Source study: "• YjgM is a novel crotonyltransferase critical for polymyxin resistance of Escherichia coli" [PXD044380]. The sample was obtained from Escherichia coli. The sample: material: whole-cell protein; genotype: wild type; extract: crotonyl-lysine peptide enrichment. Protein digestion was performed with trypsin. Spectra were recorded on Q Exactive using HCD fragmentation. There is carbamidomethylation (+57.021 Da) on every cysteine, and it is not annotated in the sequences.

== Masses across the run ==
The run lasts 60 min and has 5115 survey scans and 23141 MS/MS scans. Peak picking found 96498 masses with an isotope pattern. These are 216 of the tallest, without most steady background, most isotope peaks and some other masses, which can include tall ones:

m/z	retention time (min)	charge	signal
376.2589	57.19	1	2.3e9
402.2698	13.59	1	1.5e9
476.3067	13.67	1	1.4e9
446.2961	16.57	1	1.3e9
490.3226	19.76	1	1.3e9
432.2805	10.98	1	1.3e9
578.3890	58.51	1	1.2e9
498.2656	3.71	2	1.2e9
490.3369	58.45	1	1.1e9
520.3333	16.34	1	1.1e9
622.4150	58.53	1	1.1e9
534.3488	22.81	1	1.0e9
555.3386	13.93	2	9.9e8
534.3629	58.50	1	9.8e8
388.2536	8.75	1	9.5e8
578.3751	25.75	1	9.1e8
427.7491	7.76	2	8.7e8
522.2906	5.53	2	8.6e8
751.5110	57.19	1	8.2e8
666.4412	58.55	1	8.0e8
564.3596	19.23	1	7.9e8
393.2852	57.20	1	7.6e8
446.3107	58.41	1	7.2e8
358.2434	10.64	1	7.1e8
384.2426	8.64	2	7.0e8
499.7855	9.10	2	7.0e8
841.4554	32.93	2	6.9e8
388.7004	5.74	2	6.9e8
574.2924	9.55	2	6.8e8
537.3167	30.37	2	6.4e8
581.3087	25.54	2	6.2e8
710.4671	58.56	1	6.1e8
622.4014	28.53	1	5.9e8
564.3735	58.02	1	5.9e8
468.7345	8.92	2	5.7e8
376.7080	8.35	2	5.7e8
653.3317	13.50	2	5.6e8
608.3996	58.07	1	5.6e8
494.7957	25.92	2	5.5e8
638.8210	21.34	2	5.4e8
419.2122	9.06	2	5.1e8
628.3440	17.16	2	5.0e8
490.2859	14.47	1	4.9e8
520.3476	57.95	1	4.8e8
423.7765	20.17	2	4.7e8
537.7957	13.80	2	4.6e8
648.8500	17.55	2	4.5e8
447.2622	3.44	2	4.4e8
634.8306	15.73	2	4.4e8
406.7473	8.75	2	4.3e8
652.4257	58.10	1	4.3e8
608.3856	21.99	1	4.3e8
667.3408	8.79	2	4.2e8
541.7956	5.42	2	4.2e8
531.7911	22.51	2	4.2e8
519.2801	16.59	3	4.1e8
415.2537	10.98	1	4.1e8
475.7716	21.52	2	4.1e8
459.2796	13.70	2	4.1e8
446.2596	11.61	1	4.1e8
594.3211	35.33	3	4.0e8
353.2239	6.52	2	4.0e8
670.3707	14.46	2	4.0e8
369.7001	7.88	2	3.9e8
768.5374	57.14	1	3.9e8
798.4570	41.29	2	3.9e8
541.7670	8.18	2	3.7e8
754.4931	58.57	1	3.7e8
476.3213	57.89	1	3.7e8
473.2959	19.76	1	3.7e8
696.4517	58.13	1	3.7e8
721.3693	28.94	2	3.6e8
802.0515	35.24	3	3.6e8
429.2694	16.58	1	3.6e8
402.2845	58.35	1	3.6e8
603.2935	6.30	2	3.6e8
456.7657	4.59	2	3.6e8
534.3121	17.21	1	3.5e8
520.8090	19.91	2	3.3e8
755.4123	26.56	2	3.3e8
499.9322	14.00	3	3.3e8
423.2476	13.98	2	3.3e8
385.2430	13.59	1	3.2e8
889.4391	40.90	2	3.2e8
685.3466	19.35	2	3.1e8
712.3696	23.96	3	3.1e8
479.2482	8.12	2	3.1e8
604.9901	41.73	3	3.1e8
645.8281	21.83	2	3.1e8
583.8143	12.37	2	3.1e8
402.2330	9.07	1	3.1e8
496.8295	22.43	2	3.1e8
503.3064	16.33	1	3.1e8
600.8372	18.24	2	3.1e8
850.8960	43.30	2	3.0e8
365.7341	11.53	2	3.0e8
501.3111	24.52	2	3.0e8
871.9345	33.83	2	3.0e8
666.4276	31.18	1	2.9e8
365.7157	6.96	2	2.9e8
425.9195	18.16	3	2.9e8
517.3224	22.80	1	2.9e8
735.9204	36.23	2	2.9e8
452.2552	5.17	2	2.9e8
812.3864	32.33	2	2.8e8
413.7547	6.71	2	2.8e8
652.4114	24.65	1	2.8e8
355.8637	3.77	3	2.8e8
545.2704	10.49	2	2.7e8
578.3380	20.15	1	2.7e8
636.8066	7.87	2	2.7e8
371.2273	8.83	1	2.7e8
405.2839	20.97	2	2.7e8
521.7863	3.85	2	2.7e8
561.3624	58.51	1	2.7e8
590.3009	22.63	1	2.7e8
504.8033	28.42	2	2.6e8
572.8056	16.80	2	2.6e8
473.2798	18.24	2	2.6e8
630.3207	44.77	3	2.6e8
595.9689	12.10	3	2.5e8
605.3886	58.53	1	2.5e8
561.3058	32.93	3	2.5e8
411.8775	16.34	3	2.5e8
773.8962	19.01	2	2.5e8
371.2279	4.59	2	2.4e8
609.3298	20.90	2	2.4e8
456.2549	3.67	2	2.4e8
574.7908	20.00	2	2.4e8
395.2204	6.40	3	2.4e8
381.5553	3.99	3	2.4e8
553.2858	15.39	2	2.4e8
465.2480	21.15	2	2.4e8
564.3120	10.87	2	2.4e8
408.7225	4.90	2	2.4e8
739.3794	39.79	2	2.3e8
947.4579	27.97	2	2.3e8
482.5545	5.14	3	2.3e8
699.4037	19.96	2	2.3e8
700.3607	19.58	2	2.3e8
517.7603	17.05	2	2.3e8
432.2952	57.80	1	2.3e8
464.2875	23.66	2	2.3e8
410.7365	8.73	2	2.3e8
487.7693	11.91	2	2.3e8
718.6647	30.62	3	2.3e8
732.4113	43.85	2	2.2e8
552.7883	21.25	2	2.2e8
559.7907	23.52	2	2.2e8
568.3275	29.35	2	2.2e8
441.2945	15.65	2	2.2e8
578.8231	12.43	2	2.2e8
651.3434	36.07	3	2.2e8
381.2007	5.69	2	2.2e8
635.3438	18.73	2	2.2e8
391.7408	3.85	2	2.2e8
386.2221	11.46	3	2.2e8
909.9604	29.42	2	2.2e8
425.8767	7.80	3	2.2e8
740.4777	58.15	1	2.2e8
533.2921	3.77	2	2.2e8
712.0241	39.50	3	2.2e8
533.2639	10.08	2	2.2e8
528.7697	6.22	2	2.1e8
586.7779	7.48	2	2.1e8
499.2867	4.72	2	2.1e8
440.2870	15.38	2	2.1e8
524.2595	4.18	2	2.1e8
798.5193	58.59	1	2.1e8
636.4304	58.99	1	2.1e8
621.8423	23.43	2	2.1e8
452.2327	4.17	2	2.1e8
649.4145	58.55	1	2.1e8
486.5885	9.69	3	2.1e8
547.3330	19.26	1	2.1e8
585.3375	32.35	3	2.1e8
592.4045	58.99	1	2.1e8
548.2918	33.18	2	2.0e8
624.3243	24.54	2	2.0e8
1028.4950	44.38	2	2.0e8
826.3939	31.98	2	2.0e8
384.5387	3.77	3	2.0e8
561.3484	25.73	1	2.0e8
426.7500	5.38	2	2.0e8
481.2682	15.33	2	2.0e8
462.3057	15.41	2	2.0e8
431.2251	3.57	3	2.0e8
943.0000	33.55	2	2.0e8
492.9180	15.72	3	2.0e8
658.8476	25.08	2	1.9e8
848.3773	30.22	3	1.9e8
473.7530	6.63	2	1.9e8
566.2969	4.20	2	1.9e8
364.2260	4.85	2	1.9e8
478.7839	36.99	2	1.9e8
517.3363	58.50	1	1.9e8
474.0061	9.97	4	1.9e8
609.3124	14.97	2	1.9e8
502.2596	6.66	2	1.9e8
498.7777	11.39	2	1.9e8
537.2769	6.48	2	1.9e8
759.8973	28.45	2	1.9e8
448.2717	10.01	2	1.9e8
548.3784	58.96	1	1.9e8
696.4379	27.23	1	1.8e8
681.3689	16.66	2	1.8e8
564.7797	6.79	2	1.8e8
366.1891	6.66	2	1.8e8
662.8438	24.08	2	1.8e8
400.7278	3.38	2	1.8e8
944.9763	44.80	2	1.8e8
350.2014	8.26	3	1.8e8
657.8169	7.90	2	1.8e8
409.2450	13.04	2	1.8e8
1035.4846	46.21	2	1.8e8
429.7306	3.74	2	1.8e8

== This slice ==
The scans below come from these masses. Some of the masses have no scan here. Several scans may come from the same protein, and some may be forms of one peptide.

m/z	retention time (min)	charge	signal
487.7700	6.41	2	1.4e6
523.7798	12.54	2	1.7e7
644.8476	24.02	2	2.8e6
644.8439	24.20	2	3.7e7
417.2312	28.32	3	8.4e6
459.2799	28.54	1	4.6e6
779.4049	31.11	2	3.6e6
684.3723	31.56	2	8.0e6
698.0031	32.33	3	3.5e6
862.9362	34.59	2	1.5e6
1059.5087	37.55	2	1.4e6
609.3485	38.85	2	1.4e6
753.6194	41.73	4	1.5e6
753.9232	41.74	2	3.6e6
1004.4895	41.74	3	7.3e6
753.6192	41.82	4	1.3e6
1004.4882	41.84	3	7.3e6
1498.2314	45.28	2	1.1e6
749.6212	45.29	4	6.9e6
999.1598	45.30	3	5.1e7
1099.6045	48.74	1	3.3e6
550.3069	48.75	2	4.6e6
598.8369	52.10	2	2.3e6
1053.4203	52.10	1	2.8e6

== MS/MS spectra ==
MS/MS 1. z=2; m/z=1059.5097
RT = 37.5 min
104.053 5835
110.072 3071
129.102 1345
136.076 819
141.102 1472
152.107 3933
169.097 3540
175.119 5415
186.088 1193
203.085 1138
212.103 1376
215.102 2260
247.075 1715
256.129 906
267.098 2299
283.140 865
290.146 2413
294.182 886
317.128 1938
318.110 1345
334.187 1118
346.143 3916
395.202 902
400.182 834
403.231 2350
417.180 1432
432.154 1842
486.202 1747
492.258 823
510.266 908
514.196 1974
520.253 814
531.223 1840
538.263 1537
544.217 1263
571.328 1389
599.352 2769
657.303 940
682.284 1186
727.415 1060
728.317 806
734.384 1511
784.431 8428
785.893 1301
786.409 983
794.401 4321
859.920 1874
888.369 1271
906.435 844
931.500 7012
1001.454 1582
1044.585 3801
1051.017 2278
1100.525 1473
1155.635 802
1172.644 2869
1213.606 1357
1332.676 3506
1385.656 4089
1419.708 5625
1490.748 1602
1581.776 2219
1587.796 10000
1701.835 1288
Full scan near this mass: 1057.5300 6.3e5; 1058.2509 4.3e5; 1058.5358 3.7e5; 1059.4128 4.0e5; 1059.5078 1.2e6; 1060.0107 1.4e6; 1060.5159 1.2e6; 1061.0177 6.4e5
Interpreted peaks: y1+ at 175.12, y2+ at 290.15, y3+ at 403.23, y4+ at 599.35, y5+ at 727.42, y6+ at 784.43, y7+ at 931.50, y8+ at 1044.59, y9+ at 1172.64, y10+ at 1332.68, y11+ at 1419.71, y12+ at 1490.75, y13+ at 1587.80, y13++ at 794.40, y14+ at 1701.84, b2+ at 215.10, b3+ at 346.14, b4+ at 417.18, b5+ at 531.22, y13-NH3++ at 785.89, y17-NH3++ at 1001.45, b5-NH3+ at 514.20, b7-NH3+ at 682.28, b16-NH3++ at 906.44, int(PA-CO) at 141.10, int(PA) at 169.10, int(AN) at 186.09, int(MA) at 203.09, int(NP) at 212.10, int(DM) at 247.08, int(PAS) at 256.13, int(ANP) at 283.14, int(MAN) at 317.13, int(DMA) at 318.11, int(DMAN) at 432.15, int(PASCQ) at 544.22, int(PASCQL) at 657.30, imm. M at 104.05
Likeliest peptide: VDMANPASCQLFGQK(cr)LDR (0.99)

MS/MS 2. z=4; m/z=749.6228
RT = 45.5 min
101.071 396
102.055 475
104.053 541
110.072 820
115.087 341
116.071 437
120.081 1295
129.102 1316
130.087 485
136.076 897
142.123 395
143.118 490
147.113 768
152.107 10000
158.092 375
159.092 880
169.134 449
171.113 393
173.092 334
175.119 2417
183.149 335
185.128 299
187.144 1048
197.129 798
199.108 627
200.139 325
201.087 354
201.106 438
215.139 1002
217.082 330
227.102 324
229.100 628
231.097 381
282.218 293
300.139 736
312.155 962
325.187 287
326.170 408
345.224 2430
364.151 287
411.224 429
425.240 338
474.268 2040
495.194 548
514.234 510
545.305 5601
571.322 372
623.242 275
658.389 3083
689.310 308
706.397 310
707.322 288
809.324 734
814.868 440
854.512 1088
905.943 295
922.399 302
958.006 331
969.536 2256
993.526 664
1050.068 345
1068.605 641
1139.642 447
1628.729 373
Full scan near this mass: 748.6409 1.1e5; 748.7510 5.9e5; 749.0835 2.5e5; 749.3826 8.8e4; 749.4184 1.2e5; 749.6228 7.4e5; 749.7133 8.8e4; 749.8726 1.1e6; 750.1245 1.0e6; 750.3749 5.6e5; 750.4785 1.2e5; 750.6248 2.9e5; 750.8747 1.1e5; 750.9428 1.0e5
Interpreted peaks: y1+ at 175.12, y3+ at 345.22, y4+ at 474.27, y5+ at 545.31, y6+ at 658.39, y7+ at 854.51, y8+ at 969.54, y9+ at 1068.61, y10+ at 1139.64, b2+ at 215.14, b6+ at 707.32, b13+ at 1628.73, b13++ at 814.87, y1-NH3+ at 158.09, b2-H2O+ at 197.13, b3-H2O+ at 326.17, b6-H2O+ at 689.31, a2+ at 187.14, int(AV-CO) at 143.12, int(AV) at 171.11, int(AE-CO) at 173.09, int(LA) at 185.13, int(AE) at 201.09, int(PM-CO) at 201.11, int(ES) at 217.08, int(PM) at 229.10, int(TE) at 231.10, int(PMA) at 300.14, int(DK(cr)) at 312.16, int(SEF) at 364.15, int(VDK(cr)) at 411.22, int(DK(cr)L) at 425.24, int(HNQD) at 495.19, int(PMAVD) at 514.23, imm. Q at 101.07, imm. E at 102.06, imm. M at 104.05, imm. H at 110.07, imm. F at 120.08, imm. W at 159.09
Likeliest peptide: ITESEFLWQHNQDPMAVDK(cr)LAEGIR (0.99)

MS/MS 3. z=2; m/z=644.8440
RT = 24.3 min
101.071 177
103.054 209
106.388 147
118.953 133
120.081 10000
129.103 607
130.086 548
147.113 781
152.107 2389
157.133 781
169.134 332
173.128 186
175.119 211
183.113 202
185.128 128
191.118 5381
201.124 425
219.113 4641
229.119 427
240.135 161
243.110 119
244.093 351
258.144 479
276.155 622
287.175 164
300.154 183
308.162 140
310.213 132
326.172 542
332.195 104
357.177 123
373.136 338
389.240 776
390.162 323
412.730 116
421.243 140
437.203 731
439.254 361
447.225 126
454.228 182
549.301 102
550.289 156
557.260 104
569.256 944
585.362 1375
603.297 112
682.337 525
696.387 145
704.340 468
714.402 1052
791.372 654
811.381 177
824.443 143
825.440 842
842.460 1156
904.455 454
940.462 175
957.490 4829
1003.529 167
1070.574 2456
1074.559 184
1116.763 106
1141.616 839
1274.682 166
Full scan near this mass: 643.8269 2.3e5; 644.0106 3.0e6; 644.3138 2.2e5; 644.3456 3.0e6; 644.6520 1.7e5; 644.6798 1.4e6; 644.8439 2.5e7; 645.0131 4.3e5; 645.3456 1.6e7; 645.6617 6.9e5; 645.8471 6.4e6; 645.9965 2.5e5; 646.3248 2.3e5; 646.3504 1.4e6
Interpreted peaks: y1+ at 147.11, y2+ at 276.16, y3+ at 389.24, y4+ at 585.36, y5+ at 714.40, y6+ at 842.46, y7+ at 957.49, y8+ at 1070.57, y9+ at 1141.62, b2+ at 219.11, b3+ at 332.20, b4+ at 447.23, y1-H2O+ at 129.10, y1-NH3+ at 130.09, y2-H2O+ at 258.14, y5-H2O+ at 696.39, y6-H2O+ at 824.44, y6-NH3+ at 825.44, y6-H2O++ at 412.73, y7-NH3+ at 940.46, a2+ at 191.12, int(AI-CO) at 157.13, int(AI) at 185.13, int(ID-CO) at 201.12, int(ID) at 229.12, int(DQ) at 244.09, int(AID) at 300.15, int(EK(cr)-H2O) at 308.16, int(K(cr)L) at 310.21, int(EK(cr)) at 326.17, int(IDQ) at 357.18, int(DQE) at 373.14, int(EK(cr)L-H2O) at 421.24, int(EK(cr)L) at 439.25, int(QEK(cr)) at 454.23, int(DQEK(cr)) at 569.26, imm. Q at 101.07, imm. F at 120.08
Likeliest peptide: FAIDQEK(cr)LEK (0.99)

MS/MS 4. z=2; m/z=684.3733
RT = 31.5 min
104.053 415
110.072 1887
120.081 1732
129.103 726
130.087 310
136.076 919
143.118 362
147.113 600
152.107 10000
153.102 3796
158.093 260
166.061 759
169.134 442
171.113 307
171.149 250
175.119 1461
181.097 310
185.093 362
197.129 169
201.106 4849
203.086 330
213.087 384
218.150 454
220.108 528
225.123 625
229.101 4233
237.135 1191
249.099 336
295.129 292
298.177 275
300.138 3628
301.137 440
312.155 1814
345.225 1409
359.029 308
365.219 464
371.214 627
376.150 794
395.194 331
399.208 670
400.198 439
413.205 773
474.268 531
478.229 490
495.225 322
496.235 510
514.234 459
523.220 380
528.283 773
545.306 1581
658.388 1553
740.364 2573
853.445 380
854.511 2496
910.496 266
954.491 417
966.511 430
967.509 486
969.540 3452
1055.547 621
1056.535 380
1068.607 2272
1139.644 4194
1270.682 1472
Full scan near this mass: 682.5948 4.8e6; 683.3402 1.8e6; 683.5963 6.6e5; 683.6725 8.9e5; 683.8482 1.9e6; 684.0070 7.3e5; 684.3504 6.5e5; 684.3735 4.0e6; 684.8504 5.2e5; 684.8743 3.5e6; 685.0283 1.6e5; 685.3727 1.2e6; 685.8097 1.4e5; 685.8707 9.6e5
Compared with scan 2, the neutral mass is about 1627.73 Da lighter. The peaks in common include that scan's y3+, y4+, y5+, y6+, y7+, y8+, y9+ and y10+.
Interpreted peaks: y1+ at 175.12, y3+ at 345.23, y4+ at 474.27, y5+ at 545.31, y6+ at 658.39, y7+ at 854.51, y8+ at 969.54, y9+ at 1068.61, y10+ at 1139.64, y11+ at 1270.68, b2+ at 229.10, b3+ at 300.14, b4+ at 399.21, b5+ at 514.23, y1-NH3+ at 158.09, y5-NH3+ at 528.28, a2+ at 201.11, a4+ at 371.21, int(AV-CO) at 143.12, int(AV) at 171.11, int(MA) at 203.09, int(DK(cr)) at 312.16, imm. M at 104.05
Likeliest peptide: PMAVDK(cr)LAEGIR (0.90)

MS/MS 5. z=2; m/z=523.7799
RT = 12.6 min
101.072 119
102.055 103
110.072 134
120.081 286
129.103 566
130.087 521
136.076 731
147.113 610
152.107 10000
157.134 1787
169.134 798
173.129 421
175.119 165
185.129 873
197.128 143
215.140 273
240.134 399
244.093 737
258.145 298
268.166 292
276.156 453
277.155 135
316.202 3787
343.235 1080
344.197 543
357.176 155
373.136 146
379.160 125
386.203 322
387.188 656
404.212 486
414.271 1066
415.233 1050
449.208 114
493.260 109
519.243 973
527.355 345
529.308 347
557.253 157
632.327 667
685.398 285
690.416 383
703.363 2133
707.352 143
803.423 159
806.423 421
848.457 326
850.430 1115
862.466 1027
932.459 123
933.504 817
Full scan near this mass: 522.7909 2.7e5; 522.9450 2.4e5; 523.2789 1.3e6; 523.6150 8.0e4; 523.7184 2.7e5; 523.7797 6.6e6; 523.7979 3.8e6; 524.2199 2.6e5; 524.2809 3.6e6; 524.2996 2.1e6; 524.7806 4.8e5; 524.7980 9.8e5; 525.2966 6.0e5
Interpreted peaks: y1+ at 147.11, y2+ at 276.16, y3+ at 404.21, y4+ at 519.24, y5+ at 632.33, y6+ at 703.36, y7+ at 850.43, b2+ at 344.20, b3+ at 415.23, b6++ at 386.20, y1-H2O+ at 129.10, y1-NH3+ at 130.09, y2-H2O+ at 258.15, y3-NH3+ at 387.19, a1+ at 169.13, a2+ at 316.20, int(IDQ) at 357.18, int(DQE) at 373.14, imm. Q at 101.07, imm. E at 102.06, imm. F at 120.08
Likeliest peptide: K(cr)FAIDQEK (0.99)

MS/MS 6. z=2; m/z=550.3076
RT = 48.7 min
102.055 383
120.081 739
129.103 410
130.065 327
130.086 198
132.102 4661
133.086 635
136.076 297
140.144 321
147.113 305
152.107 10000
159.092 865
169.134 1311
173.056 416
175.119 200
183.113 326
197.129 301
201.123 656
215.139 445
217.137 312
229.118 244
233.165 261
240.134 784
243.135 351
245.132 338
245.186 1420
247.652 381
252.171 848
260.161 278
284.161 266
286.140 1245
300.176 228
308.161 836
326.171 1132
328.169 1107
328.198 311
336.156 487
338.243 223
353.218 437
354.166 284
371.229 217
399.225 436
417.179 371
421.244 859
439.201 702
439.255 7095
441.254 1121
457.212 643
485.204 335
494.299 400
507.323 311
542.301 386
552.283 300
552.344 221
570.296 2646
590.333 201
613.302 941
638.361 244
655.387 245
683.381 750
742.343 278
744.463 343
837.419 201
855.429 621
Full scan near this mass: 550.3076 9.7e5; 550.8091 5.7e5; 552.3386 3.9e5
Interpreted peaks: y1+ at 132.10, y2+ at 245.19, b2+ at 243.14, b3+ at 439.26, b4+ at 570.30, b5+ at 683.38, b7+ at 855.43, y4-H2O+ at 399.23, b3-H2O+ at 421.24, b4-H2O+ at 552.28, b7-H2O+ at 837.42, a2+ at 215.14, a4+ at 542.30, a5+ at 655.39, int(IGD) at 286.14, int(MIGD) at 417.18, int(EK(cr)M-H2O) at 439.20, int(K(cr)MI) at 441.25, int(EK(cr)M) at 457.21, imm. E at 102.06
Likeliest peptide: LEK(cr)MIGDLL (0.90)

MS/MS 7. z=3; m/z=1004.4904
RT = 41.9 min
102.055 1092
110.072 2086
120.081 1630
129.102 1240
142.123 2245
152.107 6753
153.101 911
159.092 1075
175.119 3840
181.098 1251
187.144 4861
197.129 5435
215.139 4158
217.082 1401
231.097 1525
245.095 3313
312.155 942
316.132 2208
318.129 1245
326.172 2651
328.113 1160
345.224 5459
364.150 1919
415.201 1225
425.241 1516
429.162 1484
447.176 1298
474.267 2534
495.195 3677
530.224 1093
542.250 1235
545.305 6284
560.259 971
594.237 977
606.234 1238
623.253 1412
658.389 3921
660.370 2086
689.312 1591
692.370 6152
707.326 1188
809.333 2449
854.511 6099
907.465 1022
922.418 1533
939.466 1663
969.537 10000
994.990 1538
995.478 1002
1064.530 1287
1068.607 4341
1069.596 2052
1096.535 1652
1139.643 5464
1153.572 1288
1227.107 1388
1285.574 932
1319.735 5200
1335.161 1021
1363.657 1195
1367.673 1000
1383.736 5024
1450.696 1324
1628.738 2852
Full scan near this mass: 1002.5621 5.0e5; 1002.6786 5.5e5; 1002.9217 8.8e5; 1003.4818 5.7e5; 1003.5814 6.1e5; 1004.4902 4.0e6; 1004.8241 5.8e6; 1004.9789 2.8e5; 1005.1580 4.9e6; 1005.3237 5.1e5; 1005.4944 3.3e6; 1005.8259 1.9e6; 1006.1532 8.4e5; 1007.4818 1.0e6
Relative to scan 2, the neutral mass is about 15.99 Da heavier. Recurring here: scan 2's y3+, y4+, y5+, y6+, y7+, y8+, y9+ and y10+.
Interpreted peaks: y1+ at 175.12, y3+ at 345.22, y4+ at 474.27, y5+ at 545.31, y6+ at 658.39, y7+ at 854.51, y8+ at 969.54, y9+ at 1068.61, y10+ at 1139.64, y12+ at 1383.74, y12++ at 692.37, y16++ at 939.47, y18++ at 1096.54, b2+ at 215.14, b5+ at 560.26, b6+ at 707.33, b13+ at 1628.74, y12-CH4SO+ at 1319.74, y12-CH4SO++ at 660.37, y16-CH4SO++ at 907.47, y17-NH3++ at 994.99, y18-CH4SO++ at 1064.53, b2-H2O+ at 197.13, b3-H2O+ at 326.17, b5-H2O+ at 542.25, b6-H2O+ at 689.31, a2+ at 187.14, int(ES) at 217.08, int(TE) at 231.10, int(PM(ox)) at 245.10, int(DK(cr)) at 312.16, int(PM(ox)A) at 316.13, int(TES) at 318.13, int(SEF) at 364.15, int(PM(ox)AV) at 415.20, int(DK(cr)L) at 425.24, int(TESE) at 447.18, int(HNQD) at 495.20, imm. E at 102.06, imm. H at 110.07, imm. F at 120.08, imm. W at 159.09
Likeliest peptide: ITESEFLWQHNQDPM(ox)AVDK(cr)LAEGIR (0.99)

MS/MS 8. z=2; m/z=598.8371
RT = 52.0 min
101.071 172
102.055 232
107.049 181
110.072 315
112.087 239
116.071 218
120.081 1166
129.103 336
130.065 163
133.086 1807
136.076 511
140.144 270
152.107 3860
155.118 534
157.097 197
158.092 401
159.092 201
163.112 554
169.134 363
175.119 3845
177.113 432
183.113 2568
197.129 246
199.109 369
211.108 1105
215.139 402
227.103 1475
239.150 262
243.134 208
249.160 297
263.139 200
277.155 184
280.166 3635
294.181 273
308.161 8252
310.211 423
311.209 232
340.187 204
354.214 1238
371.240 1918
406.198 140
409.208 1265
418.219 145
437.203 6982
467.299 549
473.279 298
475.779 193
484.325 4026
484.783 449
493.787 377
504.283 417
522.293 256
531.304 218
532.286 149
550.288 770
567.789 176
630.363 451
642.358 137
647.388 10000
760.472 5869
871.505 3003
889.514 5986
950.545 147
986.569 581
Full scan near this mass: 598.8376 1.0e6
Interpreted peaks: none
Likeliest peptide: not identified

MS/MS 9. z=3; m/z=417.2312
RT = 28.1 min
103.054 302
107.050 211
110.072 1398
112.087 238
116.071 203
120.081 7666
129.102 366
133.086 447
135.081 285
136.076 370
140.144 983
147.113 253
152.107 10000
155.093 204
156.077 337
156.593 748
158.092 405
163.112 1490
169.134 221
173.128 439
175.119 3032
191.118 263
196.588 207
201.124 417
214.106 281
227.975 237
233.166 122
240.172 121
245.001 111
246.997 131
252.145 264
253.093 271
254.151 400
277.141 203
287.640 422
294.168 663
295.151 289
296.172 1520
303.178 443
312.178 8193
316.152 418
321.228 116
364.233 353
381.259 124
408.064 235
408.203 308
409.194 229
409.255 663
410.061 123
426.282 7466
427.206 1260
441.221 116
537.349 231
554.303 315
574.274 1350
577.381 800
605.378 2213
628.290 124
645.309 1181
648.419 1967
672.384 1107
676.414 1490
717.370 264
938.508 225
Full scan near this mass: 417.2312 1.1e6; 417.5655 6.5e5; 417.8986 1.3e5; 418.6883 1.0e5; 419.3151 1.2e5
Interpreted peaks: none
Likeliest peptide: no reliable match

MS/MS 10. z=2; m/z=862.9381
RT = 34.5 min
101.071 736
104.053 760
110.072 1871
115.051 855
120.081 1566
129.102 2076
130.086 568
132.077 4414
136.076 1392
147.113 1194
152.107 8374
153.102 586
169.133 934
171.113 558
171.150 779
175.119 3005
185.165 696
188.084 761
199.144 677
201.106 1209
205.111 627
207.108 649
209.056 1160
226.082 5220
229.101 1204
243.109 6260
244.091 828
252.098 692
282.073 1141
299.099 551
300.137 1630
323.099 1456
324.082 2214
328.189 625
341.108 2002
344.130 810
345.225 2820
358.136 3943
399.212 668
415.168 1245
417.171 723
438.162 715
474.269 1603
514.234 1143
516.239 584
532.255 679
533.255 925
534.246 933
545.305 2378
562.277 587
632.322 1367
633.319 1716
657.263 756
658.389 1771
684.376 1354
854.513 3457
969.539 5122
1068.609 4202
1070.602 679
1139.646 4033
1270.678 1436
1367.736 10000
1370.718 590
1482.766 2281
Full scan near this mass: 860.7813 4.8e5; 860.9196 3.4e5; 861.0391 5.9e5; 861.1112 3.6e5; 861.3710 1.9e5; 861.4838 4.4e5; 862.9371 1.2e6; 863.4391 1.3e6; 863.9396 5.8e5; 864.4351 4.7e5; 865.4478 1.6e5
Relative to scan 4, this peptide measures about 357.13 Da heavier. The peaks in common include that scan's y4+, y5+, y6+, y7+, y8+, y9+, y10+ and y11+. Shifted by that mass: that scan's b3+ to 657.26 (b6+ here).
Interpreted peaks: y1+ at 175.12, y3+ at 345.23, y4+ at 474.27, y5+ at 545.31, y6+ at 658.39, y7+ at 854.51, y8+ at 969.54, y9+ at 1068.61, y10+ at 1139.65, y11+ at 1270.68, y12+ at 1367.74, y12++ at 684.38, y13+ at 1482.77, b2+ at 243.11, b3+ at 358.14, b6+ at 657.26, b9++ at 534.25, b2-NH3+ at 226.08, b3-NH3+ at 341.11, b4-NH3+ at 438.16, int(AV) at 171.11, int(PM-CO) at 201.11, int(PM) at 229.10, int(PMA) at 300.14, int(DPM) at 344.13, int(DPMA) at 415.17, int(PMAVD) at 514.23, imm. Q at 101.07, imm. M at 104.05
Likeliest peptide: NQDPMAVDK(cr)LAEGIR (0.90)

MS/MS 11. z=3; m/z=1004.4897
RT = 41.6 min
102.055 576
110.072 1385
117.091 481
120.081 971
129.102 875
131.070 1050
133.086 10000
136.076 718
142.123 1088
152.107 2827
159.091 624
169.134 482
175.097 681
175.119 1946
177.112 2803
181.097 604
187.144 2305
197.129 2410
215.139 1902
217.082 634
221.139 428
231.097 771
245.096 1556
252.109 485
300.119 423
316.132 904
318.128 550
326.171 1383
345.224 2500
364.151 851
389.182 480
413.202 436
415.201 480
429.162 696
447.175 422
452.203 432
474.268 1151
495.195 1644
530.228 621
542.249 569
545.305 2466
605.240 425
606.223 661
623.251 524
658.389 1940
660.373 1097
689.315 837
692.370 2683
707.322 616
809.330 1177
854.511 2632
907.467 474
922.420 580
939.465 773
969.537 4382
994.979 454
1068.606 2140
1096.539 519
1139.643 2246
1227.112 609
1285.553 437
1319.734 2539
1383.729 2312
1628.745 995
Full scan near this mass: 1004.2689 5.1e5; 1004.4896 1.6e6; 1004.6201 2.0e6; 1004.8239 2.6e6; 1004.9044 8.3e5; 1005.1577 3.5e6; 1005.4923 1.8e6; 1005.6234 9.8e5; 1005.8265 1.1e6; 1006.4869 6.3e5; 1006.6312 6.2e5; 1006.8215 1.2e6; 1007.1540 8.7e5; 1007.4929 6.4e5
The same precursor as scan 7 and at about the same time. Recurring here: that scan's y7+, y8+, y9+, y10+, y12+, y12++, y16++ and y18++.
Interpreted peaks: y1+ at 175.12, y3+ at 345.22, y4+ at 474.27, y5+ at 545.31, y6+ at 658.39, y7+ at 854.51, y8+ at 969.54, y9+ at 1068.61, y10+ at 1139.64, y12+ at 1383.73, y12++ at 692.37, y16++ at 939.47, y18++ at 1096.54, b2+ at 215.14, b6+ at 707.32, b13+ at 1628.75, y12-CH4SO+ at 1319.73, y12-CH4SO++ at 660.37, y16-CH4SO++ at 907.47, y17-NH3++ at 994.98, b2-H2O+ at 197.13, b3-H2O+ at 326.17, b4-H2O+ at 413.20, b5-H2O+ at 542.25, b6-H2O+ at 689.32, a2+ at 187.14, int(ES) at 217.08, int(TE) at 231.10, int(PM(ox)) at 245.10, int(HN) at 252.11, int(TES-H2O) at 300.12, int(PM(ox)A) at 316.13, int(TES) at 318.13, int(SEF) at 364.15, int(PM(ox)AV) at 415.20, int(TESE) at 447.18, int(WQH) at 452.20, int(HNQD) at 495.20, int(PM(ox)AVD) at 530.23, imm. E at 102.06, imm. H at 110.07, imm. F at 120.08, imm. W at 159.09
Likeliest peptide: ITESEFLWQHNQDPM(ox)AVDK(cr)LAEGIR (0.99)

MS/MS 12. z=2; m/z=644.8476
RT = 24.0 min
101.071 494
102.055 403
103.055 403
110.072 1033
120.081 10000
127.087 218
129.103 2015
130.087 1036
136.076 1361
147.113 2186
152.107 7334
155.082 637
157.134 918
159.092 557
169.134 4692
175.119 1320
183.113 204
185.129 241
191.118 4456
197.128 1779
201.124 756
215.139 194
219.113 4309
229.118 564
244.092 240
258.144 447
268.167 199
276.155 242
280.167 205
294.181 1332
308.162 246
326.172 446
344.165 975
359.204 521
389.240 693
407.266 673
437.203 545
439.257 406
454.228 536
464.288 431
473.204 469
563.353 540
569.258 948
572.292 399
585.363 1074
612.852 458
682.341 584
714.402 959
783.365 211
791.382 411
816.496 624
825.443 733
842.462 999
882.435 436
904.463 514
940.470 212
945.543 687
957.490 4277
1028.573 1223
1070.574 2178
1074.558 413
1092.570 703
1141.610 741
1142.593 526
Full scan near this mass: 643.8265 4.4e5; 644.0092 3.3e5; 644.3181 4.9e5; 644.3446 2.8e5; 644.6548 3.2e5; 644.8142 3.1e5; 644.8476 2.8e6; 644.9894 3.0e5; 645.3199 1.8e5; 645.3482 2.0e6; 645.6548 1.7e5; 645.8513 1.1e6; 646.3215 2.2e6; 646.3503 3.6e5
Same precursor as scan 3 and at about the same time. Shared peaks include that scan's y2+, y3+, y4+, y5+, y6+, y7+, y8+ and y9+.
Interpreted peaks: y1+ at 147.11, y2+ at 276.16, y3+ at 389.24, y4+ at 585.36, y5+ at 714.40, y6+ at 842.46, y7+ at 957.49, y8+ at 1070.57, y9+ at 1141.61, b2+ at 219.11, y1-H2O+ at 129.10, y1-NH3+ at 130.09, y2-H2O+ at 258.14, y6-NH3+ at 825.44, y7-NH3+ at 940.47, b7-H2O+ at 882.44, a2+ at 191.12, int(AI-CO) at 157.13, int(AI) at 185.13, int(ID-CO) at 201.12, int(ID) at 229.12, int(DQ) at 244.09, int(EK(cr)-H2O) at 308.16, int(EK(cr)) at 326.17, int(EK(cr)L) at 439.26, int(QEK(cr)) at 454.23, int(DQEK(cr)) at 569.26, imm. Q at 101.07, imm. E at 102.06, imm. F at 120.08
Likeliest peptide: FAIDQEK(cr)LEK (0.90)

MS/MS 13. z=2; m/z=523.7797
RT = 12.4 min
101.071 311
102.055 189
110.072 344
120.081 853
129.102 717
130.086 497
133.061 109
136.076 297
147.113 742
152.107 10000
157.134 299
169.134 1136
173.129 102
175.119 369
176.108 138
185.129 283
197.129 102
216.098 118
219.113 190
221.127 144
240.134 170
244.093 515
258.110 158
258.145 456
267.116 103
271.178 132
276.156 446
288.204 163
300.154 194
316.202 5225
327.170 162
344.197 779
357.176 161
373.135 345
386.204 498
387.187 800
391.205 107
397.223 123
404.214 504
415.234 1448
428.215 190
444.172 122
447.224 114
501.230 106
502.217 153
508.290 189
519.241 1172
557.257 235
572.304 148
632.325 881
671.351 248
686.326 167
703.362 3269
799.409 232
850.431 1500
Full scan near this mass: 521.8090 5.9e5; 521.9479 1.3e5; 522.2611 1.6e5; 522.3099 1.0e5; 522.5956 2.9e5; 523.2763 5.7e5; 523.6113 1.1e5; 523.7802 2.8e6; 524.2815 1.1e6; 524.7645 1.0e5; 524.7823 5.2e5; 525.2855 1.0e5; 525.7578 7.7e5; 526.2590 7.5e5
Same precursor as scan 5 and at about the same time. Recurring here: scan 5's b6++, y1+, y2+, y3+, y4+, y5+, y6+ and y7+.
Interpreted peaks: y1+ at 147.11, y2+ at 276.16, y3+ at 404.21, y4+ at 519.24, y5+ at 632.33, y6+ at 703.36, y7+ at 850.43, b2+ at 344.20, b3+ at 415.23, b6++ at 386.20, y1-H2O+ at 129.10, y1-NH3+ at 130.09, y2-H2O+ at 258.15, y3-NH3+ at 387.19, y4-H2O+ at 501.23, y4-NH3+ at 502.22, b2-NH3+ at 327.17, b3-H2O+ at 397.22, a1+ at 169.13, a2+ at 316.20, int(AI-CO) at 157.13, int(AI) at 185.13, int(DQ-CO) at 216.10, int(FA) at 219.11, int(DQ) at 244.09, int(QE) at 258.11, int(AID) at 300.15, int(IDQ) at 357.18, int(DQE) at 373.14, int(AIDQ) at 428.22, int(FAID) at 447.22, imm. Q at 101.07, imm. E at 102.06, imm. F at 120.08
Likeliest peptide: K(cr)FAIDQEK (0.99)

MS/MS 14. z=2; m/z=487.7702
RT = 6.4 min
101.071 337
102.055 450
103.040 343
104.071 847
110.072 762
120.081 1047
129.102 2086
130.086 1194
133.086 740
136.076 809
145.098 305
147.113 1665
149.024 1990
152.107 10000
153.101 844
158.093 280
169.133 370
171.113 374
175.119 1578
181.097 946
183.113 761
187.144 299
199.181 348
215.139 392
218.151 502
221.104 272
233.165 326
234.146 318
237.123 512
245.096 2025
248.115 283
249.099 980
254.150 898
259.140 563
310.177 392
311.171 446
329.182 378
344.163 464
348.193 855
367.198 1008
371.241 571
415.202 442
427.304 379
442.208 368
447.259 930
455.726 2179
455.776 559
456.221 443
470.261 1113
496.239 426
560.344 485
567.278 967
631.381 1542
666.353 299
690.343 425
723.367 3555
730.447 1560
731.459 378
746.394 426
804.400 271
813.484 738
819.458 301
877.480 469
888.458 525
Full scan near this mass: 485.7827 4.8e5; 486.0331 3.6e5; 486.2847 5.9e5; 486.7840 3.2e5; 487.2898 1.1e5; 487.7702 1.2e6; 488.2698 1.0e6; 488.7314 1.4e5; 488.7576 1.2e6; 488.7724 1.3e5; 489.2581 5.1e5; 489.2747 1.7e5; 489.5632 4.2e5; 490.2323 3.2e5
Interpreted peaks: none
Likeliest peptide: unidentified

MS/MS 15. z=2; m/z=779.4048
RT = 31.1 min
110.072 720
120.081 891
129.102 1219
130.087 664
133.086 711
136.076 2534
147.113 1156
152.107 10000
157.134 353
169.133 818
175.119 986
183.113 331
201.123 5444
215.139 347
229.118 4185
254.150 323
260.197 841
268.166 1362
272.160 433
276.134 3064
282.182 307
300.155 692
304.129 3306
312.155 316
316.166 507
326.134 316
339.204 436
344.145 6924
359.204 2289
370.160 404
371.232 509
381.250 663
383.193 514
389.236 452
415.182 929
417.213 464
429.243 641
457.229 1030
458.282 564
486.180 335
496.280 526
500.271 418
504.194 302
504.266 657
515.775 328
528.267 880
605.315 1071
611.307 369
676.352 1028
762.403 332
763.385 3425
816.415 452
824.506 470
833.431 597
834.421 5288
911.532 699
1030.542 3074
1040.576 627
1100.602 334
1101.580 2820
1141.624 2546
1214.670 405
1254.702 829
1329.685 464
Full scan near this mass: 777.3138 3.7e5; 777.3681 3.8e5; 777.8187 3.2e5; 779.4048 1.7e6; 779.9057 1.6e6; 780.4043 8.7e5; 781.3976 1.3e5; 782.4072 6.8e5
Interpreted peaks: none
Likeliest peptide: unassigned

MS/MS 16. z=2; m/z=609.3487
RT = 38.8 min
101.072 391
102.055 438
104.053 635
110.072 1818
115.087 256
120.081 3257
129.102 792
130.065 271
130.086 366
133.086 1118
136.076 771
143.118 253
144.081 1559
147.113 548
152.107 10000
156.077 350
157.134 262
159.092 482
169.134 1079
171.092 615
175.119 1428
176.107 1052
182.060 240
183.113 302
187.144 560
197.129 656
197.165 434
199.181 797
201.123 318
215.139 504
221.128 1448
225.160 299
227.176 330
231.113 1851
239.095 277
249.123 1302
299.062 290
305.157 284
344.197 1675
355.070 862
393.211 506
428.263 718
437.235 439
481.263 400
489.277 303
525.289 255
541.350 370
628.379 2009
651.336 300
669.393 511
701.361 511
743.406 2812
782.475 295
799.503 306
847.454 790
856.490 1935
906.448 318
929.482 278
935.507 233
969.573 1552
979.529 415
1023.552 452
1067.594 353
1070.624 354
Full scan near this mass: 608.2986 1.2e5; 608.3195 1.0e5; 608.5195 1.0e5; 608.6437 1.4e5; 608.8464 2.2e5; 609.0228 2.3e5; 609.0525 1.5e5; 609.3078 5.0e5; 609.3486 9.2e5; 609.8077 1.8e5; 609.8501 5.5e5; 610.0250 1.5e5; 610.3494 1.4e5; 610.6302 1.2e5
Interpreted peaks: none
Likeliest peptide: unknown

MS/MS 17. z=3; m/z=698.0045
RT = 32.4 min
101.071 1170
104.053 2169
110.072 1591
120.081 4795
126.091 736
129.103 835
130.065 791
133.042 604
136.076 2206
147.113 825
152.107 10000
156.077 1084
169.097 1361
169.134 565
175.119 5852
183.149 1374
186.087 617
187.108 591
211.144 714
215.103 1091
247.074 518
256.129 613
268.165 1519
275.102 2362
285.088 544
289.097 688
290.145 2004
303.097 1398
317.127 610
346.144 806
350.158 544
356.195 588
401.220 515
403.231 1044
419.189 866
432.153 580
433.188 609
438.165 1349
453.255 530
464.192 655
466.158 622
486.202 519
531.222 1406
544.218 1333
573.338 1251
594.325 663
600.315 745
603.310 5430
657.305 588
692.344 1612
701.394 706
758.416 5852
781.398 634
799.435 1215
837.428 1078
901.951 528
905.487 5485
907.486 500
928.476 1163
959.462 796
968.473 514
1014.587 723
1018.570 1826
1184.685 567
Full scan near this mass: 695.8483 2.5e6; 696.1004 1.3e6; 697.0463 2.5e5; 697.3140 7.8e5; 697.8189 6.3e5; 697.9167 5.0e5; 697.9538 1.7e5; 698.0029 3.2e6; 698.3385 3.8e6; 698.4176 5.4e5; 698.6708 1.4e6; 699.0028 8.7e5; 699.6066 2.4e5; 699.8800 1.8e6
Relative to scan 1, this peptide measures about 26.01 Da lighter. Recurring here: that scan's b2+, b3+, b5+, y1+, y2+ and y3+. Shifted by that mass: scan 1's y4+ to 573.34, y5+ to 701.39, y6+ to 758.42, y7+ to 905.49, y8+ to 1018.57.
Interpreted peaks: y1+ at 175.12, y2+ at 290.15, y3+ at 403.23, y4+ at 573.34, y5+ at 701.39, y6+ at 758.42, y7+ at 905.49, y8+ at 1018.57, y13++ at 781.40, b2+ at 215.10, b3+ at 346.14, b5+ at 531.22, a2+ at 187.11, int(PAS) at 256.13, int(MAN) at 317.13, int(GQK(ac)) at 356.20, int(DMAN) at 432.15, int(PASCQ) at 544.22, int(PASCQL) at 657.31, imm. Q at 101.07, imm. M at 104.05, imm. F at 120.08, imm. K(ac)-NH3 at 126.09, imm. C(cam) at 133.04
Likeliest peptide: VDMANPASCQLFGQK(ac)LDR (0.90)

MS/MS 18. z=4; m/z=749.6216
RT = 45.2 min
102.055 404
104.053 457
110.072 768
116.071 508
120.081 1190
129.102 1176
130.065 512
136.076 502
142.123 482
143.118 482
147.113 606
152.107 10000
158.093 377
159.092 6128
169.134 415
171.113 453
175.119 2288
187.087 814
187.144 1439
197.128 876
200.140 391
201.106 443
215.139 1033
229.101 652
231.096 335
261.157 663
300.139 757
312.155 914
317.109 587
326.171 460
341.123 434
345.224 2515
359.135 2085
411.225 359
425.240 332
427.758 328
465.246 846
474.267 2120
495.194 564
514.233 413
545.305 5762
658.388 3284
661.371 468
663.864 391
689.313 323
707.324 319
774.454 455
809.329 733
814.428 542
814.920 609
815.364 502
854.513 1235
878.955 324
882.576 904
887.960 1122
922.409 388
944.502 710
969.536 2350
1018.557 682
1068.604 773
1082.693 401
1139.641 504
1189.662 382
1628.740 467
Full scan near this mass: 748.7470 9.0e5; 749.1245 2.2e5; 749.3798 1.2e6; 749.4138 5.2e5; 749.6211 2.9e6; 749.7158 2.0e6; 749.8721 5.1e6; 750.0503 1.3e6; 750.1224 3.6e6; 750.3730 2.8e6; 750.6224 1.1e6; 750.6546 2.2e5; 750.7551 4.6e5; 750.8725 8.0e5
The same precursor as scan 2 and at about the same time. The peaks in common include scan 2's y3+, y4+, y5+, y6+, y7+, y8+, y9+ and y10+.
Interpreted peaks: y1+ at 175.12, y3+ at 345.22, y4+ at 474.27, y5+ at 545.31, y6+ at 658.39, y7+ at 854.51, y7++ at 427.76, y8+ at 969.54, y9+ at 1068.60, y10+ at 1139.64, b2+ at 215.14, b6+ at 707.32, b13+ at 1628.74, y1-NH3+ at 158.09, b2-H2O+ at 197.13, b3-H2O+ at 326.17, b6-H2O+ at 689.31, a2+ at 187.14, int(AV-CO) at 143.12, int(AV) at 171.11, int(PM-CO) at 201.11, int(PM) at 229.10, int(TE) at 231.10, int(PMA) at 300.14, int(DK(cr)) at 312.16, int(VDK(cr)) at 411.23, int(DK(cr)L) at 425.24, int(HNQD) at 495.19, int(PMAVD) at 514.23, imm. E at 102.06, imm. M at 104.05, imm. H at 110.07, imm. F at 120.08, imm. W at 159.09
Likeliest peptide: ITESEFLWQHNQDPMAVDK(cr)LAEGIR (0.99)

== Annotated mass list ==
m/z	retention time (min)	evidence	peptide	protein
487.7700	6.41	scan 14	not assigned	-
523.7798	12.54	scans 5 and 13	K(cr)FAIDQEK	talB
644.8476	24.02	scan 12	FAIDQEK(cr)LEK	talB
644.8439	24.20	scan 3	FAIDQEK(cr)LEK	talB
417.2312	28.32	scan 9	not assigned	-
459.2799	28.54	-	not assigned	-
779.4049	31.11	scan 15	not assigned	-
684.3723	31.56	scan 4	PMAVDK(cr)LAEGIR	talB
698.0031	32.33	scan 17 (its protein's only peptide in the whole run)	VDMANPASCQLFGQK(ac)LDR	tyrR (rests on one peptide)
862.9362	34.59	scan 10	NQDPMAVDK(cr)LAEGIR	talB
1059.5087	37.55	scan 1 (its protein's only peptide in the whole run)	VDMANPASCQLFGQK(cr)LDR	tyrR (rests on one peptide)
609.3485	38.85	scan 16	not assigned	-
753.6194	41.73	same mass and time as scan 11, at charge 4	ITESEFLWQHNQDPM(ox)AVDK(cr)LAEGIR	talB
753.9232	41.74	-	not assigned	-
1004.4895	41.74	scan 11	ITESEFLWQHNQDPM(ox)AVDK(cr)LAEGIR	talB
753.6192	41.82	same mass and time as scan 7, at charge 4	ITESEFLWQHNQDPM(ox)AVDK(cr)LAEGIR	talB
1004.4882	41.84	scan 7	ITESEFLWQHNQDPM(ox)AVDK(cr)LAEGIR	talB
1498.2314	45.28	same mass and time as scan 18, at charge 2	ITESEFLWQHNQDPMAVDK(cr)LAEGIR	talB
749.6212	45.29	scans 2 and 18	ITESEFLWQHNQDPMAVDK(cr)LAEGIR	talB
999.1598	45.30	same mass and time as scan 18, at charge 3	ITESEFLWQHNQDPMAVDK(cr)LAEGIR	talB
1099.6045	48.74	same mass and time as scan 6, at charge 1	LEK(cr)MIGDLL	talB
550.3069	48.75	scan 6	LEK(cr)MIGDLL	talB
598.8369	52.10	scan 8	not assigned	-
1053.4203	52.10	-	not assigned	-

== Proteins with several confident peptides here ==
- Scans 2, 3, 4, 5, 6, 7, 10, 11, 12, 13 and 18: 6 peptides of Transaldolase B (talB, P0A871). These scans cover residues 276-317 of its 317 residues.